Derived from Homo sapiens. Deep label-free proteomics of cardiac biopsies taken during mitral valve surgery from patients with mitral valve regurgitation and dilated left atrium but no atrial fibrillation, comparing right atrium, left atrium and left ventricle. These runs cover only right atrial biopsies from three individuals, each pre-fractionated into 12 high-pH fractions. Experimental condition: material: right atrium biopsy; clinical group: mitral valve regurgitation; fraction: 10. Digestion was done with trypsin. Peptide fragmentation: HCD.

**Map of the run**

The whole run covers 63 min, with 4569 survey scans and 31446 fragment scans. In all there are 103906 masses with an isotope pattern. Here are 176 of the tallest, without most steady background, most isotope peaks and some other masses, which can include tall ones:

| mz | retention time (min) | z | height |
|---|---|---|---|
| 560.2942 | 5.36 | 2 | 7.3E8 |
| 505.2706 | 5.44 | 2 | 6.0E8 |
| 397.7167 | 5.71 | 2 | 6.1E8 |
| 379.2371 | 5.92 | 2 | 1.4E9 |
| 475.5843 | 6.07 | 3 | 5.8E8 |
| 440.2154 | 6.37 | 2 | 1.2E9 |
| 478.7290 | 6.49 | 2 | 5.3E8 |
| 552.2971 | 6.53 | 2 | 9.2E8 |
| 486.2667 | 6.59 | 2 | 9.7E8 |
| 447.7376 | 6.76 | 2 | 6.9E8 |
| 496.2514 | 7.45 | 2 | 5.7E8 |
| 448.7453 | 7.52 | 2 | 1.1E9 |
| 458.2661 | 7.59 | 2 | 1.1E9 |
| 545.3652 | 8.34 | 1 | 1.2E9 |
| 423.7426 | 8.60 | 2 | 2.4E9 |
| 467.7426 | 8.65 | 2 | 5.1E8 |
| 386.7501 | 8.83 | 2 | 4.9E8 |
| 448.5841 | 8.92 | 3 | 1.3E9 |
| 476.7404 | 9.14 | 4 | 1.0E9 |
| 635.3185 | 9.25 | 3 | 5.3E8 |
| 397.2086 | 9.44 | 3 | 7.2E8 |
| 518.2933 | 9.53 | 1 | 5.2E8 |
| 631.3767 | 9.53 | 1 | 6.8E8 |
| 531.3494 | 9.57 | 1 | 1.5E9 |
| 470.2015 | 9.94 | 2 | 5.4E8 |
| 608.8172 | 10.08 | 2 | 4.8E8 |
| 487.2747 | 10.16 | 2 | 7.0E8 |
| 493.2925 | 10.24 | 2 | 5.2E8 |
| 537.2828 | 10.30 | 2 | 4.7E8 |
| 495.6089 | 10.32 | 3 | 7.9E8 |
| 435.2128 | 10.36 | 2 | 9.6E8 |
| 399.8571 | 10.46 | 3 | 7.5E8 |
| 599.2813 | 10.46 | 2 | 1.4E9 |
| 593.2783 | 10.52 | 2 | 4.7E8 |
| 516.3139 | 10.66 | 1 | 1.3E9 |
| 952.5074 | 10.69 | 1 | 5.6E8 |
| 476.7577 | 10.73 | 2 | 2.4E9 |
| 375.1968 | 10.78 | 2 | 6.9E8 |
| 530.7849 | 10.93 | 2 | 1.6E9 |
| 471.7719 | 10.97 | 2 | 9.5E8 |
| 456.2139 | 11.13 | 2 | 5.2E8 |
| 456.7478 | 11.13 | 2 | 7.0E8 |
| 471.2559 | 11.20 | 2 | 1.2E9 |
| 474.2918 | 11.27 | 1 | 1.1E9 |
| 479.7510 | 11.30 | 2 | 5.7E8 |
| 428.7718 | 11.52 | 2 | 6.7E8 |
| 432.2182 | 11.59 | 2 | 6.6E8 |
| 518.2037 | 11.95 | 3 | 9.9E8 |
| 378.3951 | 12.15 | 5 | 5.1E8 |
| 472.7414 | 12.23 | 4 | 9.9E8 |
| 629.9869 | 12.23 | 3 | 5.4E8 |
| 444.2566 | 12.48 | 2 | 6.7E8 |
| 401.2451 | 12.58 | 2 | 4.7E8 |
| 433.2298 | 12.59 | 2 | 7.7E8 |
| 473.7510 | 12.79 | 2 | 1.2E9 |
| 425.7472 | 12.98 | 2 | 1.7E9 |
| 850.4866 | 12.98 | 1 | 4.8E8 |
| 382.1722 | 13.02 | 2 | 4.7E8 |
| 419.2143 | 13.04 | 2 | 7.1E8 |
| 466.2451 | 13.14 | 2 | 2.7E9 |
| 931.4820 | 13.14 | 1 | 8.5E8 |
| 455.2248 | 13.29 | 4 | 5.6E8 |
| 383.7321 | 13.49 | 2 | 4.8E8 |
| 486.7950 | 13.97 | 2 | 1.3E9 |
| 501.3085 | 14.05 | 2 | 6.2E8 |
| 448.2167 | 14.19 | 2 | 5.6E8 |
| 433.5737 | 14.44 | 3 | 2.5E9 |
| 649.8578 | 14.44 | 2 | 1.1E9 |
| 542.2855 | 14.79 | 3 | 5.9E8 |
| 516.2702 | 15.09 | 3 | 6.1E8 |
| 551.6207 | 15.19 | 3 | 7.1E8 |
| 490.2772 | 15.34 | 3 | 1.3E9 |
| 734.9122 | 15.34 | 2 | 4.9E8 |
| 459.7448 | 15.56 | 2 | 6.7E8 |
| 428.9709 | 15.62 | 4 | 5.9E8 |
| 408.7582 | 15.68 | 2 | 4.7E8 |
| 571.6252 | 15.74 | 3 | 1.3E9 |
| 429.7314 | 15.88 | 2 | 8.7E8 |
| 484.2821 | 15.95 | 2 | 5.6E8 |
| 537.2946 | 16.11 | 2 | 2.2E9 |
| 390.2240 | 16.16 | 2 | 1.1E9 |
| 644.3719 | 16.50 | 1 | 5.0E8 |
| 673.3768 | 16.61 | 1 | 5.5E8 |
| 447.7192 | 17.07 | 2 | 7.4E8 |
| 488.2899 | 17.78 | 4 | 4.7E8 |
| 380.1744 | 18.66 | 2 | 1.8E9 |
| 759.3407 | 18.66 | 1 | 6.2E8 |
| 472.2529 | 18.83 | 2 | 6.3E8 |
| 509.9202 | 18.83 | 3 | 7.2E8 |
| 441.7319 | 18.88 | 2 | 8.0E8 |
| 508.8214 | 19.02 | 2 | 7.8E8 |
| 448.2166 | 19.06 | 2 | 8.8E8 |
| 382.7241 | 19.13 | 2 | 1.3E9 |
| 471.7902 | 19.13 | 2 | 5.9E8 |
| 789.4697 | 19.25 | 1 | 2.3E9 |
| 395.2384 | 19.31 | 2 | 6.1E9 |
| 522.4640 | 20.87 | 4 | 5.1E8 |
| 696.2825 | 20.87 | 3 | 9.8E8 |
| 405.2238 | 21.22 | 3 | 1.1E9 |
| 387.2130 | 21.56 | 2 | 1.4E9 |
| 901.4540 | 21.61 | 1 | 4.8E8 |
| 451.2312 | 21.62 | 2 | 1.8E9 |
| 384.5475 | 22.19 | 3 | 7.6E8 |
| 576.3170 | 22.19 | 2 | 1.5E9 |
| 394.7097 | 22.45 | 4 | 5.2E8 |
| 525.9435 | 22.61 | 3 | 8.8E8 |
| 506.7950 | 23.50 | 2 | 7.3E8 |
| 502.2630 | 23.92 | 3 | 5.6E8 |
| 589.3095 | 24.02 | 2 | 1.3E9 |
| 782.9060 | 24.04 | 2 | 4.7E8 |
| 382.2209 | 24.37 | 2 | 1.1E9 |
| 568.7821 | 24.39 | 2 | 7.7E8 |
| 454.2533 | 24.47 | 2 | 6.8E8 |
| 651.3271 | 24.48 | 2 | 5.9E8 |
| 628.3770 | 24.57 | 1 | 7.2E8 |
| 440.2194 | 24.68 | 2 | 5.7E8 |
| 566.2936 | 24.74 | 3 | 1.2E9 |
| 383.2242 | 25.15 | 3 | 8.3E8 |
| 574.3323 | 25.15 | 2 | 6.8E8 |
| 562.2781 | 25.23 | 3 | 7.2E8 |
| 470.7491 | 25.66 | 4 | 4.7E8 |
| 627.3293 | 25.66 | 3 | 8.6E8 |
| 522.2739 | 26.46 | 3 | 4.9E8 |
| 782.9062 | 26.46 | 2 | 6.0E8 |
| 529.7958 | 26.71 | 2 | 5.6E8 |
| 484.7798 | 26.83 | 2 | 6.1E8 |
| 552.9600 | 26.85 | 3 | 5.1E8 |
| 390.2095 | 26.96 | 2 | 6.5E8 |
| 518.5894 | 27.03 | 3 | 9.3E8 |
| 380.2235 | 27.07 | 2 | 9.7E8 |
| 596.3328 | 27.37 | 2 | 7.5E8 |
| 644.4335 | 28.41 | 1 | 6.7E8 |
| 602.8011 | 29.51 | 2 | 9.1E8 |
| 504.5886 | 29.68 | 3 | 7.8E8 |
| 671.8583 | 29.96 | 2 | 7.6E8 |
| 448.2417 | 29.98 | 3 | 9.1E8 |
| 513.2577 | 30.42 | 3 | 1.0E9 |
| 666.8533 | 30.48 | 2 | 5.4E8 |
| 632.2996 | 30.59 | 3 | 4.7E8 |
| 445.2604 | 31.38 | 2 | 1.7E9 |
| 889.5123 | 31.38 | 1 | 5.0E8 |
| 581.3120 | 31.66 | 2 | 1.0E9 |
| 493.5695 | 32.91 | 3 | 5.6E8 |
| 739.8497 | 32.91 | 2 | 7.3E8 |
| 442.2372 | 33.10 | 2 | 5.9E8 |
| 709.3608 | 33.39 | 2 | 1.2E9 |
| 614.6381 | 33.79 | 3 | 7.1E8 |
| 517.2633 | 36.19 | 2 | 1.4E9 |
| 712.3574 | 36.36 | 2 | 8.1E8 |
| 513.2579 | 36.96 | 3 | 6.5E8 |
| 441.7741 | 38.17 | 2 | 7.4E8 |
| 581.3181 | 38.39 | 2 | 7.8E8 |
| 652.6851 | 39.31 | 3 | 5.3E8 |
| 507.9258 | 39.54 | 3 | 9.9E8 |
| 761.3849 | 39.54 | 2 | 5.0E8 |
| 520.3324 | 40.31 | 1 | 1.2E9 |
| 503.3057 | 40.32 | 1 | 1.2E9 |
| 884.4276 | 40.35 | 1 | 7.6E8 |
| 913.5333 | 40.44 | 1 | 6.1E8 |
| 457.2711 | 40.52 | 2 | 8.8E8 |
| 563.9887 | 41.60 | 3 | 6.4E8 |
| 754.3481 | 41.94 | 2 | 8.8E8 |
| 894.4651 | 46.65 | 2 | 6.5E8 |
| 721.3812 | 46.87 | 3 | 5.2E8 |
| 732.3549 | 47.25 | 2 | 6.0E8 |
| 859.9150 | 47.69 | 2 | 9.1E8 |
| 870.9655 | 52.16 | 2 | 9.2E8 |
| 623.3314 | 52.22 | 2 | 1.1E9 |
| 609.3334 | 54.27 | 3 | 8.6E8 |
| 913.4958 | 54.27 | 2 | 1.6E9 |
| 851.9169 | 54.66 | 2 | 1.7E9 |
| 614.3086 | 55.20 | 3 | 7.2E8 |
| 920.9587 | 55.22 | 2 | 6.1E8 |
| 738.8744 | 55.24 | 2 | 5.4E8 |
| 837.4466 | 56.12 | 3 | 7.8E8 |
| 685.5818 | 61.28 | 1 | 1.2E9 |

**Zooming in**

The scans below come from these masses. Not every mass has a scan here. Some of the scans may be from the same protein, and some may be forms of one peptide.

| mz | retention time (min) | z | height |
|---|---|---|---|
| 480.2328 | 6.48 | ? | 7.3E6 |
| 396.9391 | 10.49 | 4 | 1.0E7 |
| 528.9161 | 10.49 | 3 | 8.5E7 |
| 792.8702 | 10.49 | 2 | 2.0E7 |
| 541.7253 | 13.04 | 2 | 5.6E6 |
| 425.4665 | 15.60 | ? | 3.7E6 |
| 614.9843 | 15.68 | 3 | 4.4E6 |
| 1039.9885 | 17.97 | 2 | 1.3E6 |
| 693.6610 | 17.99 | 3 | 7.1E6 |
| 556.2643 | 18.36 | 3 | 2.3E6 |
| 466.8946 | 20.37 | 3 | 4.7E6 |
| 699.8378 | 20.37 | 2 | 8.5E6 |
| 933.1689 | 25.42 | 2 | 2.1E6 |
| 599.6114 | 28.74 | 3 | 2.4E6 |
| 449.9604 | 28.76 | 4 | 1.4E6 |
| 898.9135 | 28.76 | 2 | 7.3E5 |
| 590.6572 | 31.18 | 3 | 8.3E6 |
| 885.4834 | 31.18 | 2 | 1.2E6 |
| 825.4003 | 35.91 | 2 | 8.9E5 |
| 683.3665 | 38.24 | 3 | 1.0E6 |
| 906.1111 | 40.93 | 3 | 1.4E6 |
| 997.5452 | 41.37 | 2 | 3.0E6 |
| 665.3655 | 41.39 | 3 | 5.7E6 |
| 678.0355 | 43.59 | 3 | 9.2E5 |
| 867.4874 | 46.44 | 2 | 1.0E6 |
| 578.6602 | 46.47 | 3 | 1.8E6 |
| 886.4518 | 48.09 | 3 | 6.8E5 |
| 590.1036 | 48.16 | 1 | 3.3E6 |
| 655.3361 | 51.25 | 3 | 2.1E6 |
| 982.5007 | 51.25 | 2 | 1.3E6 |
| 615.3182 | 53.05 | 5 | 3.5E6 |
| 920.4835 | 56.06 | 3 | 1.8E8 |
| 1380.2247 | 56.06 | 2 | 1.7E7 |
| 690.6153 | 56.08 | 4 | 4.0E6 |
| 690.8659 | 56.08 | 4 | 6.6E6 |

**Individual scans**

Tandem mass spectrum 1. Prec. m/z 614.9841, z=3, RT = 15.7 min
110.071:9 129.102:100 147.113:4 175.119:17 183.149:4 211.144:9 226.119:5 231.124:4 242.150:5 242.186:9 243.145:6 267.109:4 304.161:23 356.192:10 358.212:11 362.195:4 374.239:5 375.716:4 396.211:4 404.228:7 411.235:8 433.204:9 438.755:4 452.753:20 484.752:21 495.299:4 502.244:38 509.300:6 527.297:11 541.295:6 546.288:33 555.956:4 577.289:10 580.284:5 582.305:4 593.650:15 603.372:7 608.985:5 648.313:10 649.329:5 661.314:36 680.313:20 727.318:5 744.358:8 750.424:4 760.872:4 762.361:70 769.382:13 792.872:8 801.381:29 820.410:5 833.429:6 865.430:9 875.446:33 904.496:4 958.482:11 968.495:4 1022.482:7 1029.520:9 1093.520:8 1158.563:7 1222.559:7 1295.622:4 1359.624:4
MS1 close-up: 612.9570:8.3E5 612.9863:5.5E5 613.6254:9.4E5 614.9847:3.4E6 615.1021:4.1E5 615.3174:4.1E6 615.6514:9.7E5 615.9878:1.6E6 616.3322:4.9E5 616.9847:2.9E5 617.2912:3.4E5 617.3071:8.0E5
Sequences that fit:
- LKNKHEAM[+15.9949]ITDLEER (99%)
Matched peaks: 175.119: y1 | 304.161: y2 | 433.204: y3 | 546.288: y4 | 661.314: y5 | 762.361: y6 | 875.446: y7 | 1022.482: y8 | 1093.520: y9 | 1222.559: y10 | 1359.624: y11 | 680.313: y11(2+) | 744.358: y12(2+) | 801.381: y13(2+) | 865.430: y14(2+) | 577.289: y14(3+) | 242.186: b2 | 750.424: b6 | 375.716: b6(2+) | 411.235: b7(2+) | 968.495: b8 | 484.752: b8(2+) | 541.295: b9(2+) | 649.329: b11(2+) | 958.482: y8-CH4SO | 1029.520: y9-CH4SO | 1158.563: y10-CH4SO | 1295.622: y11-CH4SO | 648.313: y11-CH4SO(2+) | 769.382: y13-CH4SO(2+) | 792.872: y13-NH3(2+) | 833.429: y14-CH4SO(2+) | 603.372: b5-H2O | 904.496: b8-CH4SO | 593.650: parent-CH4SO(3+) | 608.985: parent-H2O(3+) | 243.145: internal KN | 267.109: internal HE | 110.071: H immonium

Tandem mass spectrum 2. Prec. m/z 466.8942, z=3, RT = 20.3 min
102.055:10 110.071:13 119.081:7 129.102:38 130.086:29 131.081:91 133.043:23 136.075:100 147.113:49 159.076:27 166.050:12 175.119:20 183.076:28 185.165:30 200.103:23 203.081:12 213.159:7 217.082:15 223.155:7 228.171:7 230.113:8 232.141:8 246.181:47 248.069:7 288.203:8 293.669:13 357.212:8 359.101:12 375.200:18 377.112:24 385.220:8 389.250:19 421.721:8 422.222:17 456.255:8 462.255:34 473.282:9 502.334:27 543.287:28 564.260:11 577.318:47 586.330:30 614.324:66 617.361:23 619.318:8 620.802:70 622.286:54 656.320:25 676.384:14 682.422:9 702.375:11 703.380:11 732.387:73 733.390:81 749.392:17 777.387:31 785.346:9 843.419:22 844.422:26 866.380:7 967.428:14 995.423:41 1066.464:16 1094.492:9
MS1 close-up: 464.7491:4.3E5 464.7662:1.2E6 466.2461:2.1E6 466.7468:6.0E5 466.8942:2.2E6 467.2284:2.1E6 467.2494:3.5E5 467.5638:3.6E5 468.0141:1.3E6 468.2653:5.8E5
Sequences that fit:
- SALRDAYC[+57.0215]SEVK (99%)
Matched peaks: 147.113: y1 | 246.181: y2 | 462.255: y4 | 622.286: y5 | 785.346: y6 | 564.260: y9(2+) | 620.802: y10(2+) | 656.320: y11(2+) | 159.076: b2 | 543.287: b5 | 614.324: b6 | 777.387: b7 | 129.102: y1-H2O | 130.086: y1-NH3 | 228.171: y2-H2O | 357.212: y3-H2O | 131.081: a2 | 586.330: a6 | 749.392: a7 | 217.082: internal SE | 248.069: internal C[+57.0215]S | 359.101: internal C[+57.0215]SE-H2O | 377.112: internal C[+57.0215]SE | 385.220: internal LRD | 456.255: internal ALRD | 102.055: E immonium | 133.043: C(cam) immonium | 136.075: Y immonium
Looks chimeric with: AQDDLTLR (2+), giving 175.119: y1 | 200.103: b2 | 288.203: y2 | 389.250: y3 | 502.334: y4 | 617.361: y5 | 732.387: y6

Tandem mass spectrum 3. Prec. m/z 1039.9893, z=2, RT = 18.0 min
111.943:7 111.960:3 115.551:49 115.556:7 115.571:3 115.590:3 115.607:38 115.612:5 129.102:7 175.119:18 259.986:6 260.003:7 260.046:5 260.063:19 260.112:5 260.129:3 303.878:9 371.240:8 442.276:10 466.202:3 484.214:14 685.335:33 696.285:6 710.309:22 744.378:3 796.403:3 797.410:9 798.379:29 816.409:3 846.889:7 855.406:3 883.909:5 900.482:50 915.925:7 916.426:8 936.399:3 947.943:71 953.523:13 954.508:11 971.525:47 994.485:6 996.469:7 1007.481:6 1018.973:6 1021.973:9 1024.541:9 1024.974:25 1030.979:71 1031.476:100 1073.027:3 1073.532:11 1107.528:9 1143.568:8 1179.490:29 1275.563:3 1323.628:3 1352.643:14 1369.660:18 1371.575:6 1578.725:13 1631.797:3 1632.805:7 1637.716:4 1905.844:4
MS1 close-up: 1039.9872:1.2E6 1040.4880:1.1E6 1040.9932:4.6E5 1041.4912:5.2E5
Sequences that fit:
- SPGAGNPEPEQDC[+57.0215]AARAPVR (99%)
Matched peaks: 175.119: y1 | 371.240: y3 | 442.276: y4 | 900.482: y8 | 1143.568: y10 | 1369.660: y12 | 685.335: y12(2+) | 798.379: y14(2+) | 855.406: y15(2+) | 883.909: y16(2+) | 947.943: y18(2+) | 996.469: y19(2+) | 484.214: b6 | 710.309: b8 | 936.399: b10 | 1179.490: b12 | 1352.643: y12-NH3 | 1578.725: y14-NH3 | 846.889: y15-NH3(2+) | 466.202: b6-H2O | 1030.979: parent-H2O(2+) | 1031.476: parent-NH3(2+) | 696.285: internal PEPEQD

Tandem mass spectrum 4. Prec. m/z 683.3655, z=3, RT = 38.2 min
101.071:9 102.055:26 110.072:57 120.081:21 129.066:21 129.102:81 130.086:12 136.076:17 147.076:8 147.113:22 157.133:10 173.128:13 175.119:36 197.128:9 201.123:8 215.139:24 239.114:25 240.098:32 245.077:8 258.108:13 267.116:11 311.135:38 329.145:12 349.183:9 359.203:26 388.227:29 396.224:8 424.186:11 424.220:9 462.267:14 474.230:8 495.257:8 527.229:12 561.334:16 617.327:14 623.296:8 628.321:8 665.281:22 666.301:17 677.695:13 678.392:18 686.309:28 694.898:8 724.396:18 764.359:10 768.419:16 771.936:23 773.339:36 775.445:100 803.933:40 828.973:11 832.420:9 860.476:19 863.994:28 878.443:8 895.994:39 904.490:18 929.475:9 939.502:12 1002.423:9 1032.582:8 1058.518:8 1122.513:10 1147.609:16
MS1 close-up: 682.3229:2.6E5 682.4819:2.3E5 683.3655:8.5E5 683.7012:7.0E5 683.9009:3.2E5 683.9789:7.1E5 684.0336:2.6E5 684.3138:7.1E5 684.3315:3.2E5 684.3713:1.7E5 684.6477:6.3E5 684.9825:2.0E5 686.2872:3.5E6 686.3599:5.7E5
Sequences that fit:
- EQAIAM[+15.9949]LKDKEPGSFIVR (99%)
Matched peaks: 175.119: y1 | 678.392: y6 | 775.445: y7 | 388.227: y7(2+) | 904.490: y8 | 1032.582: y9 | 1147.609: y10 | 694.898: y12(2+) | 768.419: y13(2+) | 803.933: y14(2+) | 860.476: y15(2+) | 895.994: y16(2+) | 258.108: b2 | 329.145: b3 | 771.936: y14-CH4SO(2+) | 863.994: y16-CH4SO(2+) | 240.098: b2-H2O | 311.135: b3-H2O | 424.220: b4-H2O | 495.257: b5-H2O | 628.321: b11-H2O(2+) | 102.055: a1 | 677.695: parent-NH3(3+) | 101.071: Q immonium | 120.081: F immonium

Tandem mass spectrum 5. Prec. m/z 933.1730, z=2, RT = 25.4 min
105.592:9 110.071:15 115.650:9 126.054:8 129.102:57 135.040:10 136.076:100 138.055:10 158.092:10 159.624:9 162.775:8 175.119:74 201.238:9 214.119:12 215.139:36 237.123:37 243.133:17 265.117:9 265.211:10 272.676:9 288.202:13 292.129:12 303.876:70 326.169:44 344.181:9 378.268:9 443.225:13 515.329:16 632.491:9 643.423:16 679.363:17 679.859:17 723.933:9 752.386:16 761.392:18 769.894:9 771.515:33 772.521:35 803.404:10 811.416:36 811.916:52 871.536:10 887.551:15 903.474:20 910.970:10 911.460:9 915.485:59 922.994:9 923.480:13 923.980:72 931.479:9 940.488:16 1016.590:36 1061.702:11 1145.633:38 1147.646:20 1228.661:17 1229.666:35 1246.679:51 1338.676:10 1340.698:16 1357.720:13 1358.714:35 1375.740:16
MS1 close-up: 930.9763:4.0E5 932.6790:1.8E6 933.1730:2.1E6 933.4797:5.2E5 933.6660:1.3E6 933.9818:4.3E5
Sequences that fit: not identified

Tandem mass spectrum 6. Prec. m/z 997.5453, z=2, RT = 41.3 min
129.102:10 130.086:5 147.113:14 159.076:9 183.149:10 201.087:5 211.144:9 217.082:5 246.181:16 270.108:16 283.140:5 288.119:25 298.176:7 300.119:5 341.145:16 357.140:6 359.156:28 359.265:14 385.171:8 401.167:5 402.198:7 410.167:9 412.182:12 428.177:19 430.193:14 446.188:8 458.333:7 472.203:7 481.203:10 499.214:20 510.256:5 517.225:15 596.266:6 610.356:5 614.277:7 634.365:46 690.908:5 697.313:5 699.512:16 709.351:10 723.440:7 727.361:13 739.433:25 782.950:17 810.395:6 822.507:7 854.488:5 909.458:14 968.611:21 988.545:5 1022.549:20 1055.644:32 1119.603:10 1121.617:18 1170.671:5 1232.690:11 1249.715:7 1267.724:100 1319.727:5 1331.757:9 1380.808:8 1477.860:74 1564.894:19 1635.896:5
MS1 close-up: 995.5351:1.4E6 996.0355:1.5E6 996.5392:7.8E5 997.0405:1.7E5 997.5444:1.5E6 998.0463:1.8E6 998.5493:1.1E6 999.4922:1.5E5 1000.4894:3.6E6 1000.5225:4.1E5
Sequences that fit:
- ASEAASPLPDSPGDKLVIVK (99%)
Matched peaks: 147.113: y1 | 246.181: y2 | 359.265: y3 | 458.333: y4 | 699.512: y6 | 968.611: y9 | 1055.644: y10 | 1170.671: y11 | 1267.724: y12 | 634.365: y12(2+) | 1380.808: y13 | 690.908: y13(2+) | 1477.860: y14 | 739.433: y14(2+) | 1564.894: y15 | 782.950: y15(2+) | 159.076: b2 | 288.119: b3 | 359.156: b4 | 430.193: b5 | 517.225: b6 | 614.277: b7 | 727.361: b8 | 129.102: y1-H2O | 130.086: y1-NH3 | 1249.715: y12-H2O | 270.108: b3-H2O | 341.145: b4-H2O | 412.182: b5-H2O | 499.214: b6-H2O | 596.266: b7-H2O | 709.351: b8-H2O | 402.198: a5 | 988.545: parent-H2O(2+) | 183.149: internal PL-CO | 201.087: internal EA | 211.144: internal PL | 217.082: internal SE | 298.176: internal SPL | 300.119: internal PDS | 357.140: internal DSPG | 510.256: internal PLPDS | 610.356: internal PGDKLV

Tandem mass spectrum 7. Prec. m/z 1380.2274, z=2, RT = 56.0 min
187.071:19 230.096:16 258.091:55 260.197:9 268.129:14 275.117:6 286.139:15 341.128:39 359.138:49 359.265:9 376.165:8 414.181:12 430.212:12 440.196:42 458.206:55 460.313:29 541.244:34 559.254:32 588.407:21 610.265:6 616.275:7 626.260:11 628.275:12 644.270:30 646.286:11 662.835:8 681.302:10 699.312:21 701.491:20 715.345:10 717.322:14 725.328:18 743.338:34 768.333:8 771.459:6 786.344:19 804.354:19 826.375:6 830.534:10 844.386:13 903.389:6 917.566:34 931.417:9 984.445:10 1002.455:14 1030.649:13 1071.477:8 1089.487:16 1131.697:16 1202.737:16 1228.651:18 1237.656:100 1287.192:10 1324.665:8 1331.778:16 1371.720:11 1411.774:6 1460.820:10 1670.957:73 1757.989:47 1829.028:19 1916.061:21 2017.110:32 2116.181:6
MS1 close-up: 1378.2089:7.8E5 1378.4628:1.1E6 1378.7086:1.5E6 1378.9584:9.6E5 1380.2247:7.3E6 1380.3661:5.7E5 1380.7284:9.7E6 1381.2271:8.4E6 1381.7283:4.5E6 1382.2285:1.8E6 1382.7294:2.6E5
Sequences that fit:
- GEVPC[+57.0215]TVTSASPLEEATLSELKTVLK (99%)
Matched peaks: 260.197: y2 | 359.265: y3 | 460.313: y4 | 588.407: y5 | 701.491: y6 | 830.534: y7 | 917.566: y8 | 1030.649: y9 | 1131.697: y10 | 1202.737: y11 | 1331.778: y12 | 1460.820: y13 | 1670.957: y15 | 1757.989: y16 | 1829.028: y17 | 1916.061: y18 | 2017.110: y19 | 2116.181: y20 | 1237.656: y23(2+) | 1287.192: y24(2+) | 187.071: b2 | 286.139: b3 | 644.270: b6 | 743.338: b7 | 844.386: b8 | 931.417: b9 | 1002.455: b10 | 1089.487: b11 | 1228.651: y23-H2O(2+) | 268.129: b3-H2O | 626.260: b6-H2O | 725.328: b7-H2O | 826.375: b8-H2O | 984.445: b10-H2O | 1071.477: b11-H2O | 616.275: a6 | 715.345: a7 | 1371.720: parent-NH3(2+) | 230.096: internal PC[+57.0215]-CO | 258.091: internal PC[+57.0215] | 341.128: internal PC[+57.0215]T-H2O | 359.138: internal PC[+57.0215]T | 458.206: internal VPC[+57.0215]T | 559.254: internal PC[+57.0215]TVT | 646.286: internal PC[+57.0215]TVTS

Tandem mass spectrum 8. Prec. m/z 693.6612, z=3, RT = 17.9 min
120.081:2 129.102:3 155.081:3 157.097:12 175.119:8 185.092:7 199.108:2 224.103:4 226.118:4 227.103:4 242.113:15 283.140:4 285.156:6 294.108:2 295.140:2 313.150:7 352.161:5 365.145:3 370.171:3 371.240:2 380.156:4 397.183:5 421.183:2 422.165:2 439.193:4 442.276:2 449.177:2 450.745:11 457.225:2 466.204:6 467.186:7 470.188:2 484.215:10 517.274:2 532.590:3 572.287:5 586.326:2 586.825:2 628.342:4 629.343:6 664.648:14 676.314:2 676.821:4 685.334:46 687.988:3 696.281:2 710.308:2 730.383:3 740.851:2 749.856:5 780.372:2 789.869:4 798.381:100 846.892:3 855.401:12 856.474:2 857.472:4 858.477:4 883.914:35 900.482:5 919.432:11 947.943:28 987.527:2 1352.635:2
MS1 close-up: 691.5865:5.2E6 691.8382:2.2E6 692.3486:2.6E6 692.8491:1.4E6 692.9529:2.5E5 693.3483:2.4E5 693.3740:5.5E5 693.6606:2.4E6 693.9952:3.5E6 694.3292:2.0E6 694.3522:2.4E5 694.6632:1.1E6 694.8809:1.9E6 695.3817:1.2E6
Same neutral mass as scan 3, in a different charge state and at about the same time. Recurring here: that scan's y3, y4, y8, y12(2+), y14(2+), y15(2+), y16(2+) and y18(2+).
Sequences that fit:
- SPGAGNPEPEQDC[+57.0215]AARAPVR (99%)
Matched peaks: 175.119: y1 | 371.240: y3 | 442.276: y4 | 900.482: y8 | 450.745: y8(2+) | 572.287: y10(2+) | 685.334: y12(2+) | 749.856: y13(2+) | 798.381: y14(2+) | 855.401: y15(2+) | 883.914: y16(2+) | 919.432: y17(2+) | 947.943: y18(2+) | 664.648: y19(3+) | 185.092: b2 | 242.113: b3 | 313.150: b4 | 370.171: b5 | 484.215: b6 | 710.308: b8 | 1352.635: y12-NH3 | 676.821: y12-NH3(2+) | 740.851: y13-H2O(2+) | 789.869: y14-NH3(2+) | 846.892: y15-NH3(2+) | 224.103: b3-H2O | 295.140: b4-H2O | 352.161: b5-H2O | 466.204: b6-H2O | 467.186: b6-NH3 | 157.097: a2 | 285.156: a4 | 687.988: parent-NH3(3+) | 155.081: internal PG | 199.108: internal PE-CO | 226.118: internal PGA | 227.103: internal PE | 283.140: internal PGAG | 397.183: internal PGAGN | 470.188: internal PEQD | 696.281: internal PEPEQD
Looks chimeric with: VDLAEKNVASPSR (2+), giving 517.274: y5 | 730.383: y7 | 858.477: y8 | 987.527: y9

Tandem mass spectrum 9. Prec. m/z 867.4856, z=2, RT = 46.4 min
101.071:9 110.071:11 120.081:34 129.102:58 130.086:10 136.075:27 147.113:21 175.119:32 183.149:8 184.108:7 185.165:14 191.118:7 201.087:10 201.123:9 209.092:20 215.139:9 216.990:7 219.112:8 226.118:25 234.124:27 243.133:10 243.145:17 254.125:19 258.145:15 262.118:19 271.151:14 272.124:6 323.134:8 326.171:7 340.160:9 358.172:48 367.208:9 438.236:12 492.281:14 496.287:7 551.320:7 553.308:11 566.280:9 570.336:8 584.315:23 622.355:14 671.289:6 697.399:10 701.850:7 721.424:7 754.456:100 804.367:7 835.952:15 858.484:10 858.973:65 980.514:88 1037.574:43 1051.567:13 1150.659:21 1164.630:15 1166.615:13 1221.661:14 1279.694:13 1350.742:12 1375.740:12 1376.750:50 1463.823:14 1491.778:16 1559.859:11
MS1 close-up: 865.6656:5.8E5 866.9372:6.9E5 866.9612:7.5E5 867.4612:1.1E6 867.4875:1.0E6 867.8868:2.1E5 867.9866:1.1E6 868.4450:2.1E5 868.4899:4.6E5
Sequences that fit:
- NRLAELPADALGPLQR (99%)
Matched peaks: 175.119: y1 | 570.336: y5 | 754.456: y7 | 1037.574: y10 | 1150.659: y11 | 1279.694: y12 | 1350.742: y13 | 1463.823: y14 | 271.151: b2 | 584.315: b5 | 697.399: b6 | 980.514: b9 | 1164.630: b11 | 1221.661: b12 | 1559.859: b15 | 496.287: y4-NH3 | 553.308: y5-NH3 | 254.125: b2-NH3 | 367.208: b3-NH3 | 858.484: parent-H2O(2+) | 858.973: parent-NH3(2+) | 201.087: internal AE | 215.139: internal EL-CO | 243.133: internal EL | 101.071: Q immonium

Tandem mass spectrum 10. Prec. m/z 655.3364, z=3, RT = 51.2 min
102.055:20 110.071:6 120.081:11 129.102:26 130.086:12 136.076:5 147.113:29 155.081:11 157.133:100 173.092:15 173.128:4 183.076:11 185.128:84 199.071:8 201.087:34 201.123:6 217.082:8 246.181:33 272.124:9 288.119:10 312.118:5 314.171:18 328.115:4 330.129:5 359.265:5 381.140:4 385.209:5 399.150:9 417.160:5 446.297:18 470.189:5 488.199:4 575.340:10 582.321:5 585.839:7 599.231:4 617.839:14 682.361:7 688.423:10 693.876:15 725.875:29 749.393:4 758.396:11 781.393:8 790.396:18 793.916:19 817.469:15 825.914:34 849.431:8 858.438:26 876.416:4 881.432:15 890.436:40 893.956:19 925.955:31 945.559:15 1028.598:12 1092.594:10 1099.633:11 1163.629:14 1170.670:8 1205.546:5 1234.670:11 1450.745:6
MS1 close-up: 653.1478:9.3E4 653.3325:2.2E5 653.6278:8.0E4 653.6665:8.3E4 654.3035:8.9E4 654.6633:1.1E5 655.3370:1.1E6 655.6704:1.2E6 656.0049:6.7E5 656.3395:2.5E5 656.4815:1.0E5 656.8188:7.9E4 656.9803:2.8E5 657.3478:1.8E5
Sequences that fit:
- LAEAESEAAM[+15.9949]KEIESIVK (99%)
Matched peaks: 147.113: y1 | 246.181: y2 | 359.265: y3 | 446.297: y4 | 575.340: y5 | 688.423: y6 | 817.469: y7 | 945.559: y8 | 1092.594: y9 | 1163.629: y10 | 582.321: y10(2+) | 1234.670: y11 | 617.839: y11(2+) | 682.361: y12(2+) | 1450.745: y13 | 725.875: y13(2+) | 790.396: y14(2+) | 825.914: y15(2+) | 890.436: y16(2+) | 925.955: y17(2+) | 185.128: b2 | 314.171: b3 | 385.209: b4 | 129.102: y1-H2O | 130.086: y1-NH3 | 1028.598: y9-CH4SO | 1099.633: y10-CH4SO | 1170.670: y11-CH4SO | 585.839: y11-CH4SO(2+) | 693.876: y13-CH4SO(2+) | 758.396: y14-CH4SO(2+) | 781.393: y14-H2O(2+) | 793.916: y15-CH4SO(2+) | 858.438: y16-CH4SO(2+) | 881.432: y16-H2O(2+) | 893.956: y17-CH4SO(2+) | 157.133: a2 | 173.092: internal AE-CO | 173.128: internal SI-CO | 183.076: internal AE-H2O | 199.071: internal ES-H2O | 201.087: internal AE | 201.123: internal SI | 217.082: internal ES | 272.124: internal AEA | 288.119: internal AES | 312.118: internal EAE-H2O | 330.129: internal EAE | 417.160: internal EAES | 102.055: E immonium

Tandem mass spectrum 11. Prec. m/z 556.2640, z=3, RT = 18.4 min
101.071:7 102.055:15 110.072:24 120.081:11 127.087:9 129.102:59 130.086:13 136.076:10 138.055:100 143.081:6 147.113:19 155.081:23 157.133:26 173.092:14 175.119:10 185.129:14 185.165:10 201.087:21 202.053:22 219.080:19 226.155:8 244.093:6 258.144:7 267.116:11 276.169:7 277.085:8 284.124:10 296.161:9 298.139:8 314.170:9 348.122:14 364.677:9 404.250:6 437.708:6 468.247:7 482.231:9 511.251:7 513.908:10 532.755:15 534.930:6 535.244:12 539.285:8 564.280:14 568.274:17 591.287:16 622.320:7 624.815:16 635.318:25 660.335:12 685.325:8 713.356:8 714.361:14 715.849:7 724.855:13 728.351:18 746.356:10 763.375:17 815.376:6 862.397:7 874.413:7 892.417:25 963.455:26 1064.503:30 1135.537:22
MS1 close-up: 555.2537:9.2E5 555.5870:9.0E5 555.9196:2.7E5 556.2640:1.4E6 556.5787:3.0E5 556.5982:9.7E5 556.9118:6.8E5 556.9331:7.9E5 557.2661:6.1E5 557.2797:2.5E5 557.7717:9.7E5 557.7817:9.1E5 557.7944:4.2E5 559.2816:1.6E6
Sequences that fit:
- AM[+15.9949]EALATAEQAC[+57.0215]KEK (99%)
Matched peaks: 147.113: y1 | 404.250: y3 | 564.280: y4 | 635.318: y5 | 763.375: y6 | 892.417: y7 | 963.455: y8 | 482.231: y8(2+) | 1064.503: y9 | 532.755: y9(2+) | 1135.537: y10 | 568.274: y10(2+) | 624.815: y11(2+) | 660.335: y12(2+) | 724.855: y13(2+) | 219.080: b2 | 348.122: b3 | 129.102: y1-H2O | 130.086: y1-NH3 | 258.144: y2-H2O | 746.356: y6-NH3 | 874.413: y7-H2O | 437.708: y7-H2O(2+) | 715.849: y13-H2O(2+) | 155.081: b2-CH4SO | 284.124: b3-CH4SO | 468.247: b5-CH4SO | 539.285: b6-CH4SO | 534.930: parent-CH4SO(3+) | 296.161: internal EAL-H2O | 314.170: internal EAL | 101.071: Q immonium | 102.055: E immonium

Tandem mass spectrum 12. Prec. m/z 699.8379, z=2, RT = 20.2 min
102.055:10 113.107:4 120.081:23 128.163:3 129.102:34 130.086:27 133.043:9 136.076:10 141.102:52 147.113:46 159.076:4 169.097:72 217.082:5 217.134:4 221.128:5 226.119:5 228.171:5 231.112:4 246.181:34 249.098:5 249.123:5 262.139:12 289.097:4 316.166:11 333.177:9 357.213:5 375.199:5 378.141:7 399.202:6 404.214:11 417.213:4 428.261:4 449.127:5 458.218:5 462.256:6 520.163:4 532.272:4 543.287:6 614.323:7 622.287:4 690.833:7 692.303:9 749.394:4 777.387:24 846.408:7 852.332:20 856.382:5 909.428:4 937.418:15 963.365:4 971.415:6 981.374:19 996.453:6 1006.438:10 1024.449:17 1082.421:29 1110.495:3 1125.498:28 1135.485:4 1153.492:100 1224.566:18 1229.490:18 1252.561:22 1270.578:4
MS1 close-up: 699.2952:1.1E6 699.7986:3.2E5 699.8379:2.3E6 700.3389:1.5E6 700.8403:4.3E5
The same neutral mass as scan 2, at another charge and at about the same time. Shared peaks include that scan's b2, b5, b6, b7, y1, y2, y4 and y5.
Sequences that fit:
- SALRDAYC[+57.0215]SEVK (99%)
Matched peaks: 147.113: y1 | 246.181: y2 | 462.256: y4 | 622.287: y5 | 856.382: y7 | 971.415: y8 | 159.076: b2 | 428.261: b4 | 543.287: b5 | 614.323: b6 | 777.387: b7 | 937.418: b8 | 1024.449: b9 | 1153.492: b10 | 1252.561: b11 | 129.102: y1-H2O | 130.086: y1-NH3 | 228.171: y2-H2O | 357.213: y3-H2O | 1110.495: y9-NH3 | 1006.438: b9-H2O | 1135.485: b10-H2O | 749.394: a7 | 909.428: a8 | 996.453: a9 | 1125.498: a10 | 1224.566: a11 | 690.833: parent-H2O(2+) | 217.082: internal SE | 102.055: E immonium | 133.043: C(cam) immonium | 136.076: Y immonium

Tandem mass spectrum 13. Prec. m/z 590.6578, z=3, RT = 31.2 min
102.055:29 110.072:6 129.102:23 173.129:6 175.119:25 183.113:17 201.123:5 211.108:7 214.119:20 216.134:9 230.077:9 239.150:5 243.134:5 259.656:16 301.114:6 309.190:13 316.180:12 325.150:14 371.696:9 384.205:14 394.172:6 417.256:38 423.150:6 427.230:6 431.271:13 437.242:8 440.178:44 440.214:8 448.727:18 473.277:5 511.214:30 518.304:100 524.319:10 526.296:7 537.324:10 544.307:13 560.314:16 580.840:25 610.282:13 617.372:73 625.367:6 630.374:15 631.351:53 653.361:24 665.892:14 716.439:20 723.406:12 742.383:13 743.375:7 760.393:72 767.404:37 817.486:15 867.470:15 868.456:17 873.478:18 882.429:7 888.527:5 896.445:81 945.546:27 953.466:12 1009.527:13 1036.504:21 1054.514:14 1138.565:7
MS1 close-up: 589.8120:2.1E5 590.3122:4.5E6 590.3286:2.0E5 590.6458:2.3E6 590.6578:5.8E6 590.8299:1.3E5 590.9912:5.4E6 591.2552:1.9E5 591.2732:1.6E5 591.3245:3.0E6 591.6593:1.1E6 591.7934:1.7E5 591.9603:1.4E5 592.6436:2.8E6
Sequences that fit:
- [-17.0265]-QVNDAVSKGATVVTGGKR (99%)
Matched peaks: 175.119: y1 | 417.256: y4 | 518.304: y5 | 259.656: y5(2+) | 617.372: y6 | 309.190: y6(2+) | 716.439: y7 | 817.486: y8 | 888.527: y9 | 945.546: y10 | 473.277: y10(2+) | 537.324: y11(2+) | 580.840: y12(2+) | 630.374: y13(2+) | 665.892: y14(2+) | 723.406: y15(2+) | 211.108: b2 | 325.150: b3 | 440.178: b4 | 511.214: b5 | 610.282: b6 | 882.429: b9 | 953.466: b10 | 1054.514: b11 | 423.150: b4-NH3 | 1036.504: b11-H2O | 183.113: a2 | 173.129: internal TV-CO | 201.123: internal TV | 214.119: internal VN | 216.134: internal SK | 230.077: internal ND | 301.114: internal NDA

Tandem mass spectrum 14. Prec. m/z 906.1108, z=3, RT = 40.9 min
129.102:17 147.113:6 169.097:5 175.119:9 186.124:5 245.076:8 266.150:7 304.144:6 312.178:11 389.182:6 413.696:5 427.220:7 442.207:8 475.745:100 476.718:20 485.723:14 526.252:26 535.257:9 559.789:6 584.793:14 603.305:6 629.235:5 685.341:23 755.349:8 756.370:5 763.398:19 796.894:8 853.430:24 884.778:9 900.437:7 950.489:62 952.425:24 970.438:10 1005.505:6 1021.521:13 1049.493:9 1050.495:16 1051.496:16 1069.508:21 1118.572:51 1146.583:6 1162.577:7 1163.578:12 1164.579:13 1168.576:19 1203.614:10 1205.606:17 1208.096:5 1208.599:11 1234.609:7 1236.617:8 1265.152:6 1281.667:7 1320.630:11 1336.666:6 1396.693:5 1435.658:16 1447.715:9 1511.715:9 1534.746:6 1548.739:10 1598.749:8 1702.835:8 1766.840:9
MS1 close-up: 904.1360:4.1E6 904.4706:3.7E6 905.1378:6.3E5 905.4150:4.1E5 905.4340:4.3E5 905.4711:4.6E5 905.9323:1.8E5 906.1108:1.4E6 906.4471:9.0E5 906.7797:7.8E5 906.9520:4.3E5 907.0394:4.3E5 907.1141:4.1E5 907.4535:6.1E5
Sequences that fit:
- RM[+15.9949]PPGAEAGSVVLDDSPAPPAPFEHR (99%)
Matched peaks: 175.119: y1 | 312.178: y2 | 685.341: y5 | 853.430: y7 | 427.220: y7(2+) | 950.489: y8 | 475.745: y8(2+) | 1021.521: y9 | 1118.572: y10 | 559.789: y10(2+) | 1205.606: y11 | 603.305: y11(2+) | 1320.630: y12 | 1435.658: y13 | 1548.739: y14 | 304.144: b2 | 755.349: b7 | 413.696: b8(2+) | 442.207: b9(2+) | 970.438: b10 | 485.723: b10(2+) | 1069.508: b11 | 535.257: b11(2+) | 1168.576: b12 | 584.793: b12(2+) | 1281.667: b13 | 1396.693: b14 | 1511.715: b15 | 1598.749: b16 | 1766.840: b18 | 952.425: b10-H2O | 476.718: b10-H2O(2+) | 1005.505: b11-CH4SO | 1051.496: b11-H2O | 526.252: b11-H2O(2+) | 1447.715: b15-CH4SO | 1534.746: b16-CH4SO | 1702.835: b18-CH4SO | 884.778: parent-CH4SO(3+) | 900.437: parent-NH3(3+) | 169.097: internal PA | 266.150: internal PAP

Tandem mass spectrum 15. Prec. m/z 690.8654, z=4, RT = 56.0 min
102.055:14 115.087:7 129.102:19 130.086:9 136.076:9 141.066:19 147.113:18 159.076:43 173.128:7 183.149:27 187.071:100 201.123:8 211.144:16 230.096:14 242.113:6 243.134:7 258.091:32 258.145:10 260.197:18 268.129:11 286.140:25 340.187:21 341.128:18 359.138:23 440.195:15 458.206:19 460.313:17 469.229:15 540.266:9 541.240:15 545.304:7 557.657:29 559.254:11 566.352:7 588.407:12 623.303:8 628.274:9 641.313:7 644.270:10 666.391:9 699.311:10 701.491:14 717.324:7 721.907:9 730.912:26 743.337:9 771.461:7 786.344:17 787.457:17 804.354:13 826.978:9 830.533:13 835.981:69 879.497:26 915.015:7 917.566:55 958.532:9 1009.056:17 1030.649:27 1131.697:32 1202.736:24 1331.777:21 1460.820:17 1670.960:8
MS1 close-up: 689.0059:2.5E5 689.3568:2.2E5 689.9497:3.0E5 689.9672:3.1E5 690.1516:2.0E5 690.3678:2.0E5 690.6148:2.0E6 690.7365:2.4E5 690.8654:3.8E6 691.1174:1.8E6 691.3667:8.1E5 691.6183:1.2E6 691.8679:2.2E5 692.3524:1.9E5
Sequences that fit:
- GEVPC[+57.0215]TVTSASPLEEATLSELKTVLK as its M+1 isotope (99%)
Matched peaks: 147.113: y1 | 260.197: y2 | 460.313: y4 | 588.407: y5 | 701.491: y6 | 830.533: y7 | 917.566: y8 | 1030.649: y9 | 1131.697: y10 | 566.352: y10(2+) | 1202.736: y11 | 1331.777: y12 | 666.391: y12(2+) | 1460.820: y13 | 730.912: y13(2+) | 787.457: y14(2+) | 1670.960: y15 | 835.981: y15(2+) | 557.657: y15(3+) | 879.497: y16(2+) | 915.015: y17(2+) | 958.532: y18(2+) | 1009.056: y19(2+) | 187.071: b2 | 286.140: b3 | 644.270: b6 | 743.337: b7 | 129.102: y1-H2O | 130.086: y1-NH3 | 721.907: y13-H2O(2+) | 826.978: y15-H2O(2+) | 268.129: b3-H2O | 159.076: a2 | 258.145: a3 | 173.128: internal TV-CO | 183.149: internal PL-CO | 201.123: internal TV | 211.144: internal PL | 230.096: internal PC[+57.0215]-CO | 243.134: internal LE | 258.091: internal PC[+57.0215] | 340.187: internal PLE | 341.128: internal PC[+57.0215]T-H2O | 359.138: internal PC[+57.0215]T | 458.206: internal VPC[+57.0215]T | 469.229: internal PLEE | 540.266: internal PLEEA | 559.254: internal PC[+57.0215]TVT | 641.313: internal PLEEAT | 102.055: E immonium

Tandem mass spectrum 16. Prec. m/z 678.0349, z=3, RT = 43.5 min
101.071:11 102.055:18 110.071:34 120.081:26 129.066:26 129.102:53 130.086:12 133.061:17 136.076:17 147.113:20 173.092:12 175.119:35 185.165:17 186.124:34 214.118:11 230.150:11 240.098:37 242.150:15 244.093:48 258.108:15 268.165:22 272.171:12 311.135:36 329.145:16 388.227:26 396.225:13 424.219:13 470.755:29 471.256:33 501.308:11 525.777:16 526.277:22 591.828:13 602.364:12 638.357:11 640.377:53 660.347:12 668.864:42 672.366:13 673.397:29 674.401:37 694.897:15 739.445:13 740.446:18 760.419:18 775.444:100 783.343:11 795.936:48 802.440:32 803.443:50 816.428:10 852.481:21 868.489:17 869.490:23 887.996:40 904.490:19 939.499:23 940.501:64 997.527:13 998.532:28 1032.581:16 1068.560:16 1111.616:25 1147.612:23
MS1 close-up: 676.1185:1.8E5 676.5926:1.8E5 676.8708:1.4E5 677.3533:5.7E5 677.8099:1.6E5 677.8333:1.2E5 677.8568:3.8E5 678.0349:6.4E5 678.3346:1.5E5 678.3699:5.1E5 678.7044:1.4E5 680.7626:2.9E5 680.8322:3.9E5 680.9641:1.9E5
Compared with scan 4, the neutral mass is about 15.99 Da lighter. Recurring here: scan 4's b3, y1, y7, y7(2+), y8, y9, y10 and y12(2+). Shifted by that mass, divided by the ion's charge: scan 4's y13(2+) to 760.419, y14(2+) to 795.936, y15(2+) to 852.481, y16(2+) to 887.996.
Sequences that fit:
- EQAIAMLKDKEPGSFIVR (99%)
Matched peaks: 175.119: y1 | 775.444: y7 | 388.227: y7(2+) | 904.490: y8 | 1032.581: y9 | 1147.612: y10 | 638.357: y11(2+) | 694.897: y12(2+) | 760.419: y13(2+) | 795.936: y14(2+) | 852.481: y15(2+) | 887.996: y16(2+) | 258.108: b2 | 329.145: b3 | 240.098: b2-H2O | 311.135: b3-H2O | 424.219: b4-H2O | 102.055: a1 | 101.071: Q immonium | 120.081: F immonium

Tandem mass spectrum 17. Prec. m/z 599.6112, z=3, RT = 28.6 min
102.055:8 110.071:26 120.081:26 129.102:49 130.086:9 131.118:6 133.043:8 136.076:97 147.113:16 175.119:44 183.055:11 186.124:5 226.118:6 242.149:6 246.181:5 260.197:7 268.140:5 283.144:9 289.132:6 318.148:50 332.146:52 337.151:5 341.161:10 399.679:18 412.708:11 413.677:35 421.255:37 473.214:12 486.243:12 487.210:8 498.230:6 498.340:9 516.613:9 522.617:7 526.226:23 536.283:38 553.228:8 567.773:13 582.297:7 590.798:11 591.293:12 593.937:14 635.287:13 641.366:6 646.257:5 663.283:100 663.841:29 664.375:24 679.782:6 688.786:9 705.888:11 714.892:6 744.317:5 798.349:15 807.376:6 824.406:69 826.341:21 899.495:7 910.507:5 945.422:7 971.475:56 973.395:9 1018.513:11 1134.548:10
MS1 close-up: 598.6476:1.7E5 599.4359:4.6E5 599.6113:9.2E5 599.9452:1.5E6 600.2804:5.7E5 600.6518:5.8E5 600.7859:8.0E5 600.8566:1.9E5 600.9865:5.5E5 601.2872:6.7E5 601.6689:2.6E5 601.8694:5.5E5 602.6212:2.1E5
Sequences that fit:
- [-17.0265]-QREEHYFC[+57.0215]KDFVR (99%)
Matched peaks: 175.119: y1 | 421.255: y3 | 536.283: y4 | 664.375: y5 | 824.406: y6 | 412.708: y6(2+) | 971.475: y7 | 486.243: y7(2+) | 1134.548: y8 | 567.773: y8(2+) | 268.140: b2 | 526.226: b4 | 663.283: b5 | 332.146: b5(2+) | 826.341: b6 | 413.677: b6(2+) | 487.210: b7(2+) | 688.786: b10(2+) | 807.376: y6-NH3 | 646.257: b5-NH3 | 679.782: b10-H2O(2+) | 498.230: a4 | 635.287: a5 | 798.349: a6 | 593.937: parent-NH3(3+) | 289.132: internal C[+57.0215]K | 102.055: E immonium | 110.071: H immonium | 120.081: F immonium | 133.043: C(cam) immonium | 136.076: Y immonium

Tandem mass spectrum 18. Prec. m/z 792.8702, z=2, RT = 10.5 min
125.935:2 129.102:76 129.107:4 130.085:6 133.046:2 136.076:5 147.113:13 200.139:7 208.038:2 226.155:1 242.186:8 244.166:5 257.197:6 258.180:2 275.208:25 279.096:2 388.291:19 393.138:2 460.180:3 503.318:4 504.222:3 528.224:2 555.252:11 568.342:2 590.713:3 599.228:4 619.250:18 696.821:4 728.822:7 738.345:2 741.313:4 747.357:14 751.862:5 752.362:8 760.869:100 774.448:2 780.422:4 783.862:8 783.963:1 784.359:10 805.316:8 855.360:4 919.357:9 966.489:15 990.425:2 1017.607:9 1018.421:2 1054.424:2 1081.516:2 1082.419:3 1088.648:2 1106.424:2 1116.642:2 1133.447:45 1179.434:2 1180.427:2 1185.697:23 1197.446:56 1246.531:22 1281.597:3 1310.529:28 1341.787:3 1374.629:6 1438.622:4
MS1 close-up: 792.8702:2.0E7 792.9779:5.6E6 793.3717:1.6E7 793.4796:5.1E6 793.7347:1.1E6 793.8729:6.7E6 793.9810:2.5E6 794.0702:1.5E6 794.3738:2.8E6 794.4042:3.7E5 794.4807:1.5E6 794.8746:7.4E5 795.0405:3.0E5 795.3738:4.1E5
Sequences that fit:
- M[+15.9949]RAEDGENYDIKK (99%)
Matched peaks: 147.113: y1 | 275.208: y2 | 388.291: y3 | 503.318: y4 | 780.422: y6 | 966.489: y8 | 1081.516: y9 | 1281.597: y11 | 504.222: b4 | 619.250: b5 | 805.316: b7 | 919.357: b8 | 460.180: b8(2+) | 1082.419: b9 | 1197.446: b10 | 599.228: b10(2+) | 1310.529: b11 | 1438.622: b12 | 129.102: y1-H2O | 130.085: y1-NH3 | 257.197: y2-H2O | 258.180: y2-NH3 | 555.252: b5-CH4SO | 741.313: b7-CH4SO | 855.360: b8-CH4SO | 1018.421: b9-CH4SO | 1133.447: b10-CH4SO | 1179.434: b10-H2O | 1180.427: b10-NH3 | 590.713: b10-NH3(2+) | 1246.531: b11-CH4SO | 1374.629: b12-CH4SO | 1054.424: a9 | 760.869: parent-CH4SO(2+) | 783.862: parent-H2O(2+) | 784.359: parent-NH3(2+) | 393.138: internal NYD | 136.076: Y immonium

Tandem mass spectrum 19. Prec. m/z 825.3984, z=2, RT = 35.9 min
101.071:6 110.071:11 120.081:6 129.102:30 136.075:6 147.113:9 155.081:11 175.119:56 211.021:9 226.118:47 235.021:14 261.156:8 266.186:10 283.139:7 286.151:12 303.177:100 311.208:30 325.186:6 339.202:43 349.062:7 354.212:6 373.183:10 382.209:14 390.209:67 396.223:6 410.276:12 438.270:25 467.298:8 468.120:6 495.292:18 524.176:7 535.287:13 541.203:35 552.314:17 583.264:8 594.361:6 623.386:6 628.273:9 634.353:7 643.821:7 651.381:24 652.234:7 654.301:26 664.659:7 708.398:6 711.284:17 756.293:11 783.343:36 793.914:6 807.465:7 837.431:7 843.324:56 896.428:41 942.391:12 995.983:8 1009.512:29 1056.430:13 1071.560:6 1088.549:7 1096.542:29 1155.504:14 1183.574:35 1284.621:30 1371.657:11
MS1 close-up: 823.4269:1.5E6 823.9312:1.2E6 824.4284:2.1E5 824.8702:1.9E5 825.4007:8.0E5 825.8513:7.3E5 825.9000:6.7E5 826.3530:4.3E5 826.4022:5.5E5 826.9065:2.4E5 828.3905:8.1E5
Sequences that fit:
- GVPGAIVNVSSQC[+47.9847]SQR (90%)
Matched peaks: 175.119: y1 | 303.177: y2 | 390.209: y3 | 541.203: y4 | 756.293: y6 | 843.324: y7 | 942.391: y8 | 1056.430: y9 | 1155.504: y10 | 382.209: b5 | 495.292: b6 | 594.361: b7 | 708.398: b8 | 807.465: b9 | 286.151: y2-NH3 | 373.183: y3-NH3 | 524.176: y4-NH3 | 652.234: y5-NH3 | 129.102: a2 | 354.212: a5 | 467.298: a6 | 155.081: internal PG | 226.118: internal PGA | 325.186: internal VPGA | 339.202: internal PGAI | 438.270: internal PGAIV | 552.314: internal PGAIVN | 101.071: Q immonium

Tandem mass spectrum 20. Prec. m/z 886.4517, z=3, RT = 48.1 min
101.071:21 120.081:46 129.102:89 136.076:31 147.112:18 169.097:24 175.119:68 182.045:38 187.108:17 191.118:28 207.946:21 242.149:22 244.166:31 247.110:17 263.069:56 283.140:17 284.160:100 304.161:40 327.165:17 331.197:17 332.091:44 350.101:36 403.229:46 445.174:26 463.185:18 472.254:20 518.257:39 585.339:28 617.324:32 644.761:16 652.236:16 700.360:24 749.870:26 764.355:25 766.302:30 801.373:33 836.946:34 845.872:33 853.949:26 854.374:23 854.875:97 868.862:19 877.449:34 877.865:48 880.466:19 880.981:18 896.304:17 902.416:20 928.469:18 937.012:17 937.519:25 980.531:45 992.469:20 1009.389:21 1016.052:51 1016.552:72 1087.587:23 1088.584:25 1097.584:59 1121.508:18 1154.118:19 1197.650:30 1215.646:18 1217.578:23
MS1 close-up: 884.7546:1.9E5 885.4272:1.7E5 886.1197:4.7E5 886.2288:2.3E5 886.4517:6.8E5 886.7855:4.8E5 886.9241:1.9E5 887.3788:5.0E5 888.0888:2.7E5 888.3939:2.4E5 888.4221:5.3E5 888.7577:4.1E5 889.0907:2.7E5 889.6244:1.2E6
Sequences that fit:
- DM[+15.9949]SLYASLTSEKVQSLEGEKLSPK as its M+1 isotope (99%)
Matched peaks: 147.112: y1 | 244.166: y2 | 331.197: y3 | 1087.587: y10 | 1215.646: y11 | 880.466: y16(2+) | 937.012: y17(2+) | 980.531: y18(2+) | 1016.052: y19(2+) | 1097.584: y20(2+) | 1154.118: y21(2+) | 1197.650: y22(2+) | 263.069: b2 | 350.101: b3 | 463.185: b4 | 129.102: y1-H2O | 1088.584: y20-H2O(2+) | 332.091: b3-H2O | 445.174: b4-H2O | 766.302: b7-H2O | 101.071: Q immonium | 136.076: Y immonium | 937.519: y17(2+)+i | 1016.552: y19(2+)+i

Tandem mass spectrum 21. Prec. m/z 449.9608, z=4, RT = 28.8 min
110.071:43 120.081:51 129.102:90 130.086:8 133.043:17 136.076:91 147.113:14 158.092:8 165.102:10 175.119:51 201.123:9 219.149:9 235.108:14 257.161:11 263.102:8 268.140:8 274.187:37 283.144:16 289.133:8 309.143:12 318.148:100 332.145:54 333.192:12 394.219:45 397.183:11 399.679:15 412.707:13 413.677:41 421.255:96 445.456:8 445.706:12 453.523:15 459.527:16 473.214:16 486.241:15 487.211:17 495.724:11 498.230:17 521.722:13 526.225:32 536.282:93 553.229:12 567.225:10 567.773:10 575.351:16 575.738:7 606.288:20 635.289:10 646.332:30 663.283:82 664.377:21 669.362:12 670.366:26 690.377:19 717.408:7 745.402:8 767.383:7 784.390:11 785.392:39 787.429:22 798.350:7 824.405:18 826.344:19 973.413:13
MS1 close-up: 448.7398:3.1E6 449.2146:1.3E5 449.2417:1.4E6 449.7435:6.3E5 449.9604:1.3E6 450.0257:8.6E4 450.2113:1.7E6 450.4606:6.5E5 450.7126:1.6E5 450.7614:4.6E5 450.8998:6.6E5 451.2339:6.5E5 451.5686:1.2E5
Same neutral mass as scan 17, at another charge and at about the same time. Recurring here: that scan's y1, y3, y4, y5, y6, y6(2+), y7(2+) and y8(2+).
Sequences that fit:
- [-17.0265]-QREEHYFC[+57.0215]KDFVR (99%)
Matched peaks: 175.119: y1 | 274.187: y2 | 421.255: y3 | 536.282: y4 | 664.377: y5 | 824.405: y6 | 412.707: y6(2+) | 486.241: y7(2+) | 567.773: y8(2+) | 268.140: b2 | 397.183: b3 | 526.225: b4 | 663.283: b5 | 332.145: b5(2+) | 826.344: b6 | 413.677: b6(2+) | 973.413: b7 | 487.211: b7(2+) | 567.225: b8(2+) | 459.527: b10(3+) | 158.092: y1-NH3 | 257.161: y2-NH3 | 498.230: a4 | 635.289: a5 | 798.350: a6 | 445.456: parent-H2O(4+) | 445.706: parent-NH3(4+) | 235.108: internal DF-CO | 263.102: internal DF | 289.133: internal C[+57.0215]K | 110.071: H immonium | 120.081: F immonium | 133.043: C(cam) immonium | 136.076: Y immonium

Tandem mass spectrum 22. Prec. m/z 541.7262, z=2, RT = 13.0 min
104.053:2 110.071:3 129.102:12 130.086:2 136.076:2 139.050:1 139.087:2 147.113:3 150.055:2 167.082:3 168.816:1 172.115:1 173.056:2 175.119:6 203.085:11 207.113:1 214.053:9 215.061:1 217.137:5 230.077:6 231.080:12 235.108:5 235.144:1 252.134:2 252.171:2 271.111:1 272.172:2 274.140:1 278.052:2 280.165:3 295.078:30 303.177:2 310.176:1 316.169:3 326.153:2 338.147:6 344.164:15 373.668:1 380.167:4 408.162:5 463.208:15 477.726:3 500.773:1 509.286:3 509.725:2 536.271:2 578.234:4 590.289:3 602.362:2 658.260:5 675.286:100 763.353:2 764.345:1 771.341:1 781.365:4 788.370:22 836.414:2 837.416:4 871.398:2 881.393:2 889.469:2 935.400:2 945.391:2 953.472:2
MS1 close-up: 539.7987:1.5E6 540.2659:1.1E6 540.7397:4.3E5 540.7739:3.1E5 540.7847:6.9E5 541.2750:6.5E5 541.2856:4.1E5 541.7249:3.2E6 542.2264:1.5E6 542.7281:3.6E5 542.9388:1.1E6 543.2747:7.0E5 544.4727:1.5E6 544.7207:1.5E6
Sequences that fit:
- M[+15.9949]M[+15.9949]IPDC[+57.0215]QR (99%)
Matched peaks: 175.119: y1 | 303.177: y2 | 463.208: y3 | 578.234: y4 | 675.286: y5 | 338.147: y5(2+) | 788.370: y6 | 935.400: y7 | 295.078: b2 | 408.162: b3 | 658.260: y5-NH3 | 771.341: y6-NH3 | 231.080: b2-CH4SO | 344.164: b3-CH4SO | 380.167: a3 | 509.725: parent-CH4SO(2+) | 104.053: M immonium

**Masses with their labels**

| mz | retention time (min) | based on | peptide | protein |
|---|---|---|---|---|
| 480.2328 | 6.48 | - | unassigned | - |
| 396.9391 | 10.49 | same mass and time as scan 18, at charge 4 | M[+15.9949]RAEDGENYDIKK | TBCA |
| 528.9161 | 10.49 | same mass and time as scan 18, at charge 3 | M[+15.9949]RAEDGENYDIKK | TBCA |
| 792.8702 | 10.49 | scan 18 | M[+15.9949]RAEDGENYDIKK | TBCA |
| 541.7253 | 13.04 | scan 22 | M[+15.9949]M[+15.9949]IPDC[+57.0215]QR | TBCA |
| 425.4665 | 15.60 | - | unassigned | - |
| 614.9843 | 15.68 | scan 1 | LKNKHEAM[+15.9949]ITDLEER | MYH9 |
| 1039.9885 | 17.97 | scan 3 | SPGAGNPEPEQDC[+57.0215]AARAPVR | MYLK3 |
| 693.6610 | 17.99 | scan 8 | SPGAGNPEPEQDC[+57.0215]AARAPVR | MYLK3 |
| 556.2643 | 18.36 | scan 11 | AM[+15.9949]EALATAEQAC[+57.0215]KEK | RRBP1 |
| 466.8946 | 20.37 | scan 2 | SALRDAYC[+57.0215]SEVK | MAP1B |
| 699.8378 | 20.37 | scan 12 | SALRDAYC[+57.0215]SEVK | MAP1B |
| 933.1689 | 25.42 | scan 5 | unassigned | - |
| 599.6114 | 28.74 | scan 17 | [-17.0265]-QREEHYFC[+57.0215]KDFVR | MACROD1 |
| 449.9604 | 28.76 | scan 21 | [-17.0265]-QREEHYFC[+57.0215]KDFVR | MACROD1 |
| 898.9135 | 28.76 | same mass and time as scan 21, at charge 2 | [-17.0265]-QREEHYFC[+57.0215]KDFVR | MACROD1 |
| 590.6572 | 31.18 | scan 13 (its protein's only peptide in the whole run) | [-17.0265]-QVNDAVSKGATVVTGGKR | ALDH5A1 (rests on one peptide) |
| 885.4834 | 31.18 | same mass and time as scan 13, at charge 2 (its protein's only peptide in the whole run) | [-17.0265]-QVNDAVSKGATVVTGGKR | ALDH5A1 (rests on one peptide) |
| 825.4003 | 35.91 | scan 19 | GVPGAIVNVSSQC[+47.9847]SQR | DCXR |
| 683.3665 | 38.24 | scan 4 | EQAIAM[+15.9949]LKDKEPGSFIVR | TNS3 |
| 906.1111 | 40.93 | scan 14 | RM[+15.9949]PPGAEAGSVVLDDSPAPPAPFEHR | MYLK3 |
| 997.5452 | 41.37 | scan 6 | ASEAASPLPDSPGDKLVIVK | TNS3 |
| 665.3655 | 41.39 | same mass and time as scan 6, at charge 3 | ASEAASPLPDSPGDKLVIVK | TNS3 |
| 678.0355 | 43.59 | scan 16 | EQAIAMLKDKEPGSFIVR | TNS3 |
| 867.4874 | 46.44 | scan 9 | NRLAELPADALGPLQR | IGFALS |
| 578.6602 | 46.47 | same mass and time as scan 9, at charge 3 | NRLAELPADALGPLQR | IGFALS |
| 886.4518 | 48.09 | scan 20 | DM[+15.9949]SLYASLTSEKVQSLEGEKLSPK as its M+1 isotope | MAP1B |
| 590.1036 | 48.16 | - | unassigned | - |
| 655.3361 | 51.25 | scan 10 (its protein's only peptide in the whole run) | LAEAESEAAM[+15.9949]KEIESIVK | HSCB (rests on one peptide) |
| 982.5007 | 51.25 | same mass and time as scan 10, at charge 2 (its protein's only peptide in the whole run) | LAEAESEAAM[+15.9949]KEIESIVK | HSCB (rests on one peptide) |
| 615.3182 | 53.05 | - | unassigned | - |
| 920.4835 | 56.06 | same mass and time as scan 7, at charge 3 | GEVPC[+57.0215]TVTSASPLEEATLSELKTVLK | ATP5PO |
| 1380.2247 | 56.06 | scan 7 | GEVPC[+57.0215]TVTSASPLEEATLSELKTVLK | ATP5PO |
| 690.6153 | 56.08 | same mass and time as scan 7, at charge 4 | GEVPC[+57.0215]TVTSASPLEEATLSELKTVLK | ATP5PO |
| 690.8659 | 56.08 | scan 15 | GEVPC[+57.0215]TVTSASPLEEATLSELKTVLK as its M+1 isotope | ATP5PO |

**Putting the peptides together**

- Scans 2, 12 and 20: 2 peptides of Microtubule-associated protein 1B (MAP1B, P46821). These scans cover residues 1221-1232 and 1758-1781 of its 2468 residues.
- Scans 3, 8 and 14: 2 peptides of Myosin light chain kinase 3 (MYLK3, Q32MK0). These scans cover residues 450-469 and 475-500 of its 819 residues.
- Scans 4, 6 and 16: 2 peptides of Tensin-3 (TNS3, Q68CZ2). These scans cover residues 1144-1163 and 1180-1197 of its 1445 residues.
- Scans 18 and 22: 2 peptides of Tubulin-specific chaperone A (TBCA, O75347). These scans cover residues 40-52 and 62-69 of its 108 residues.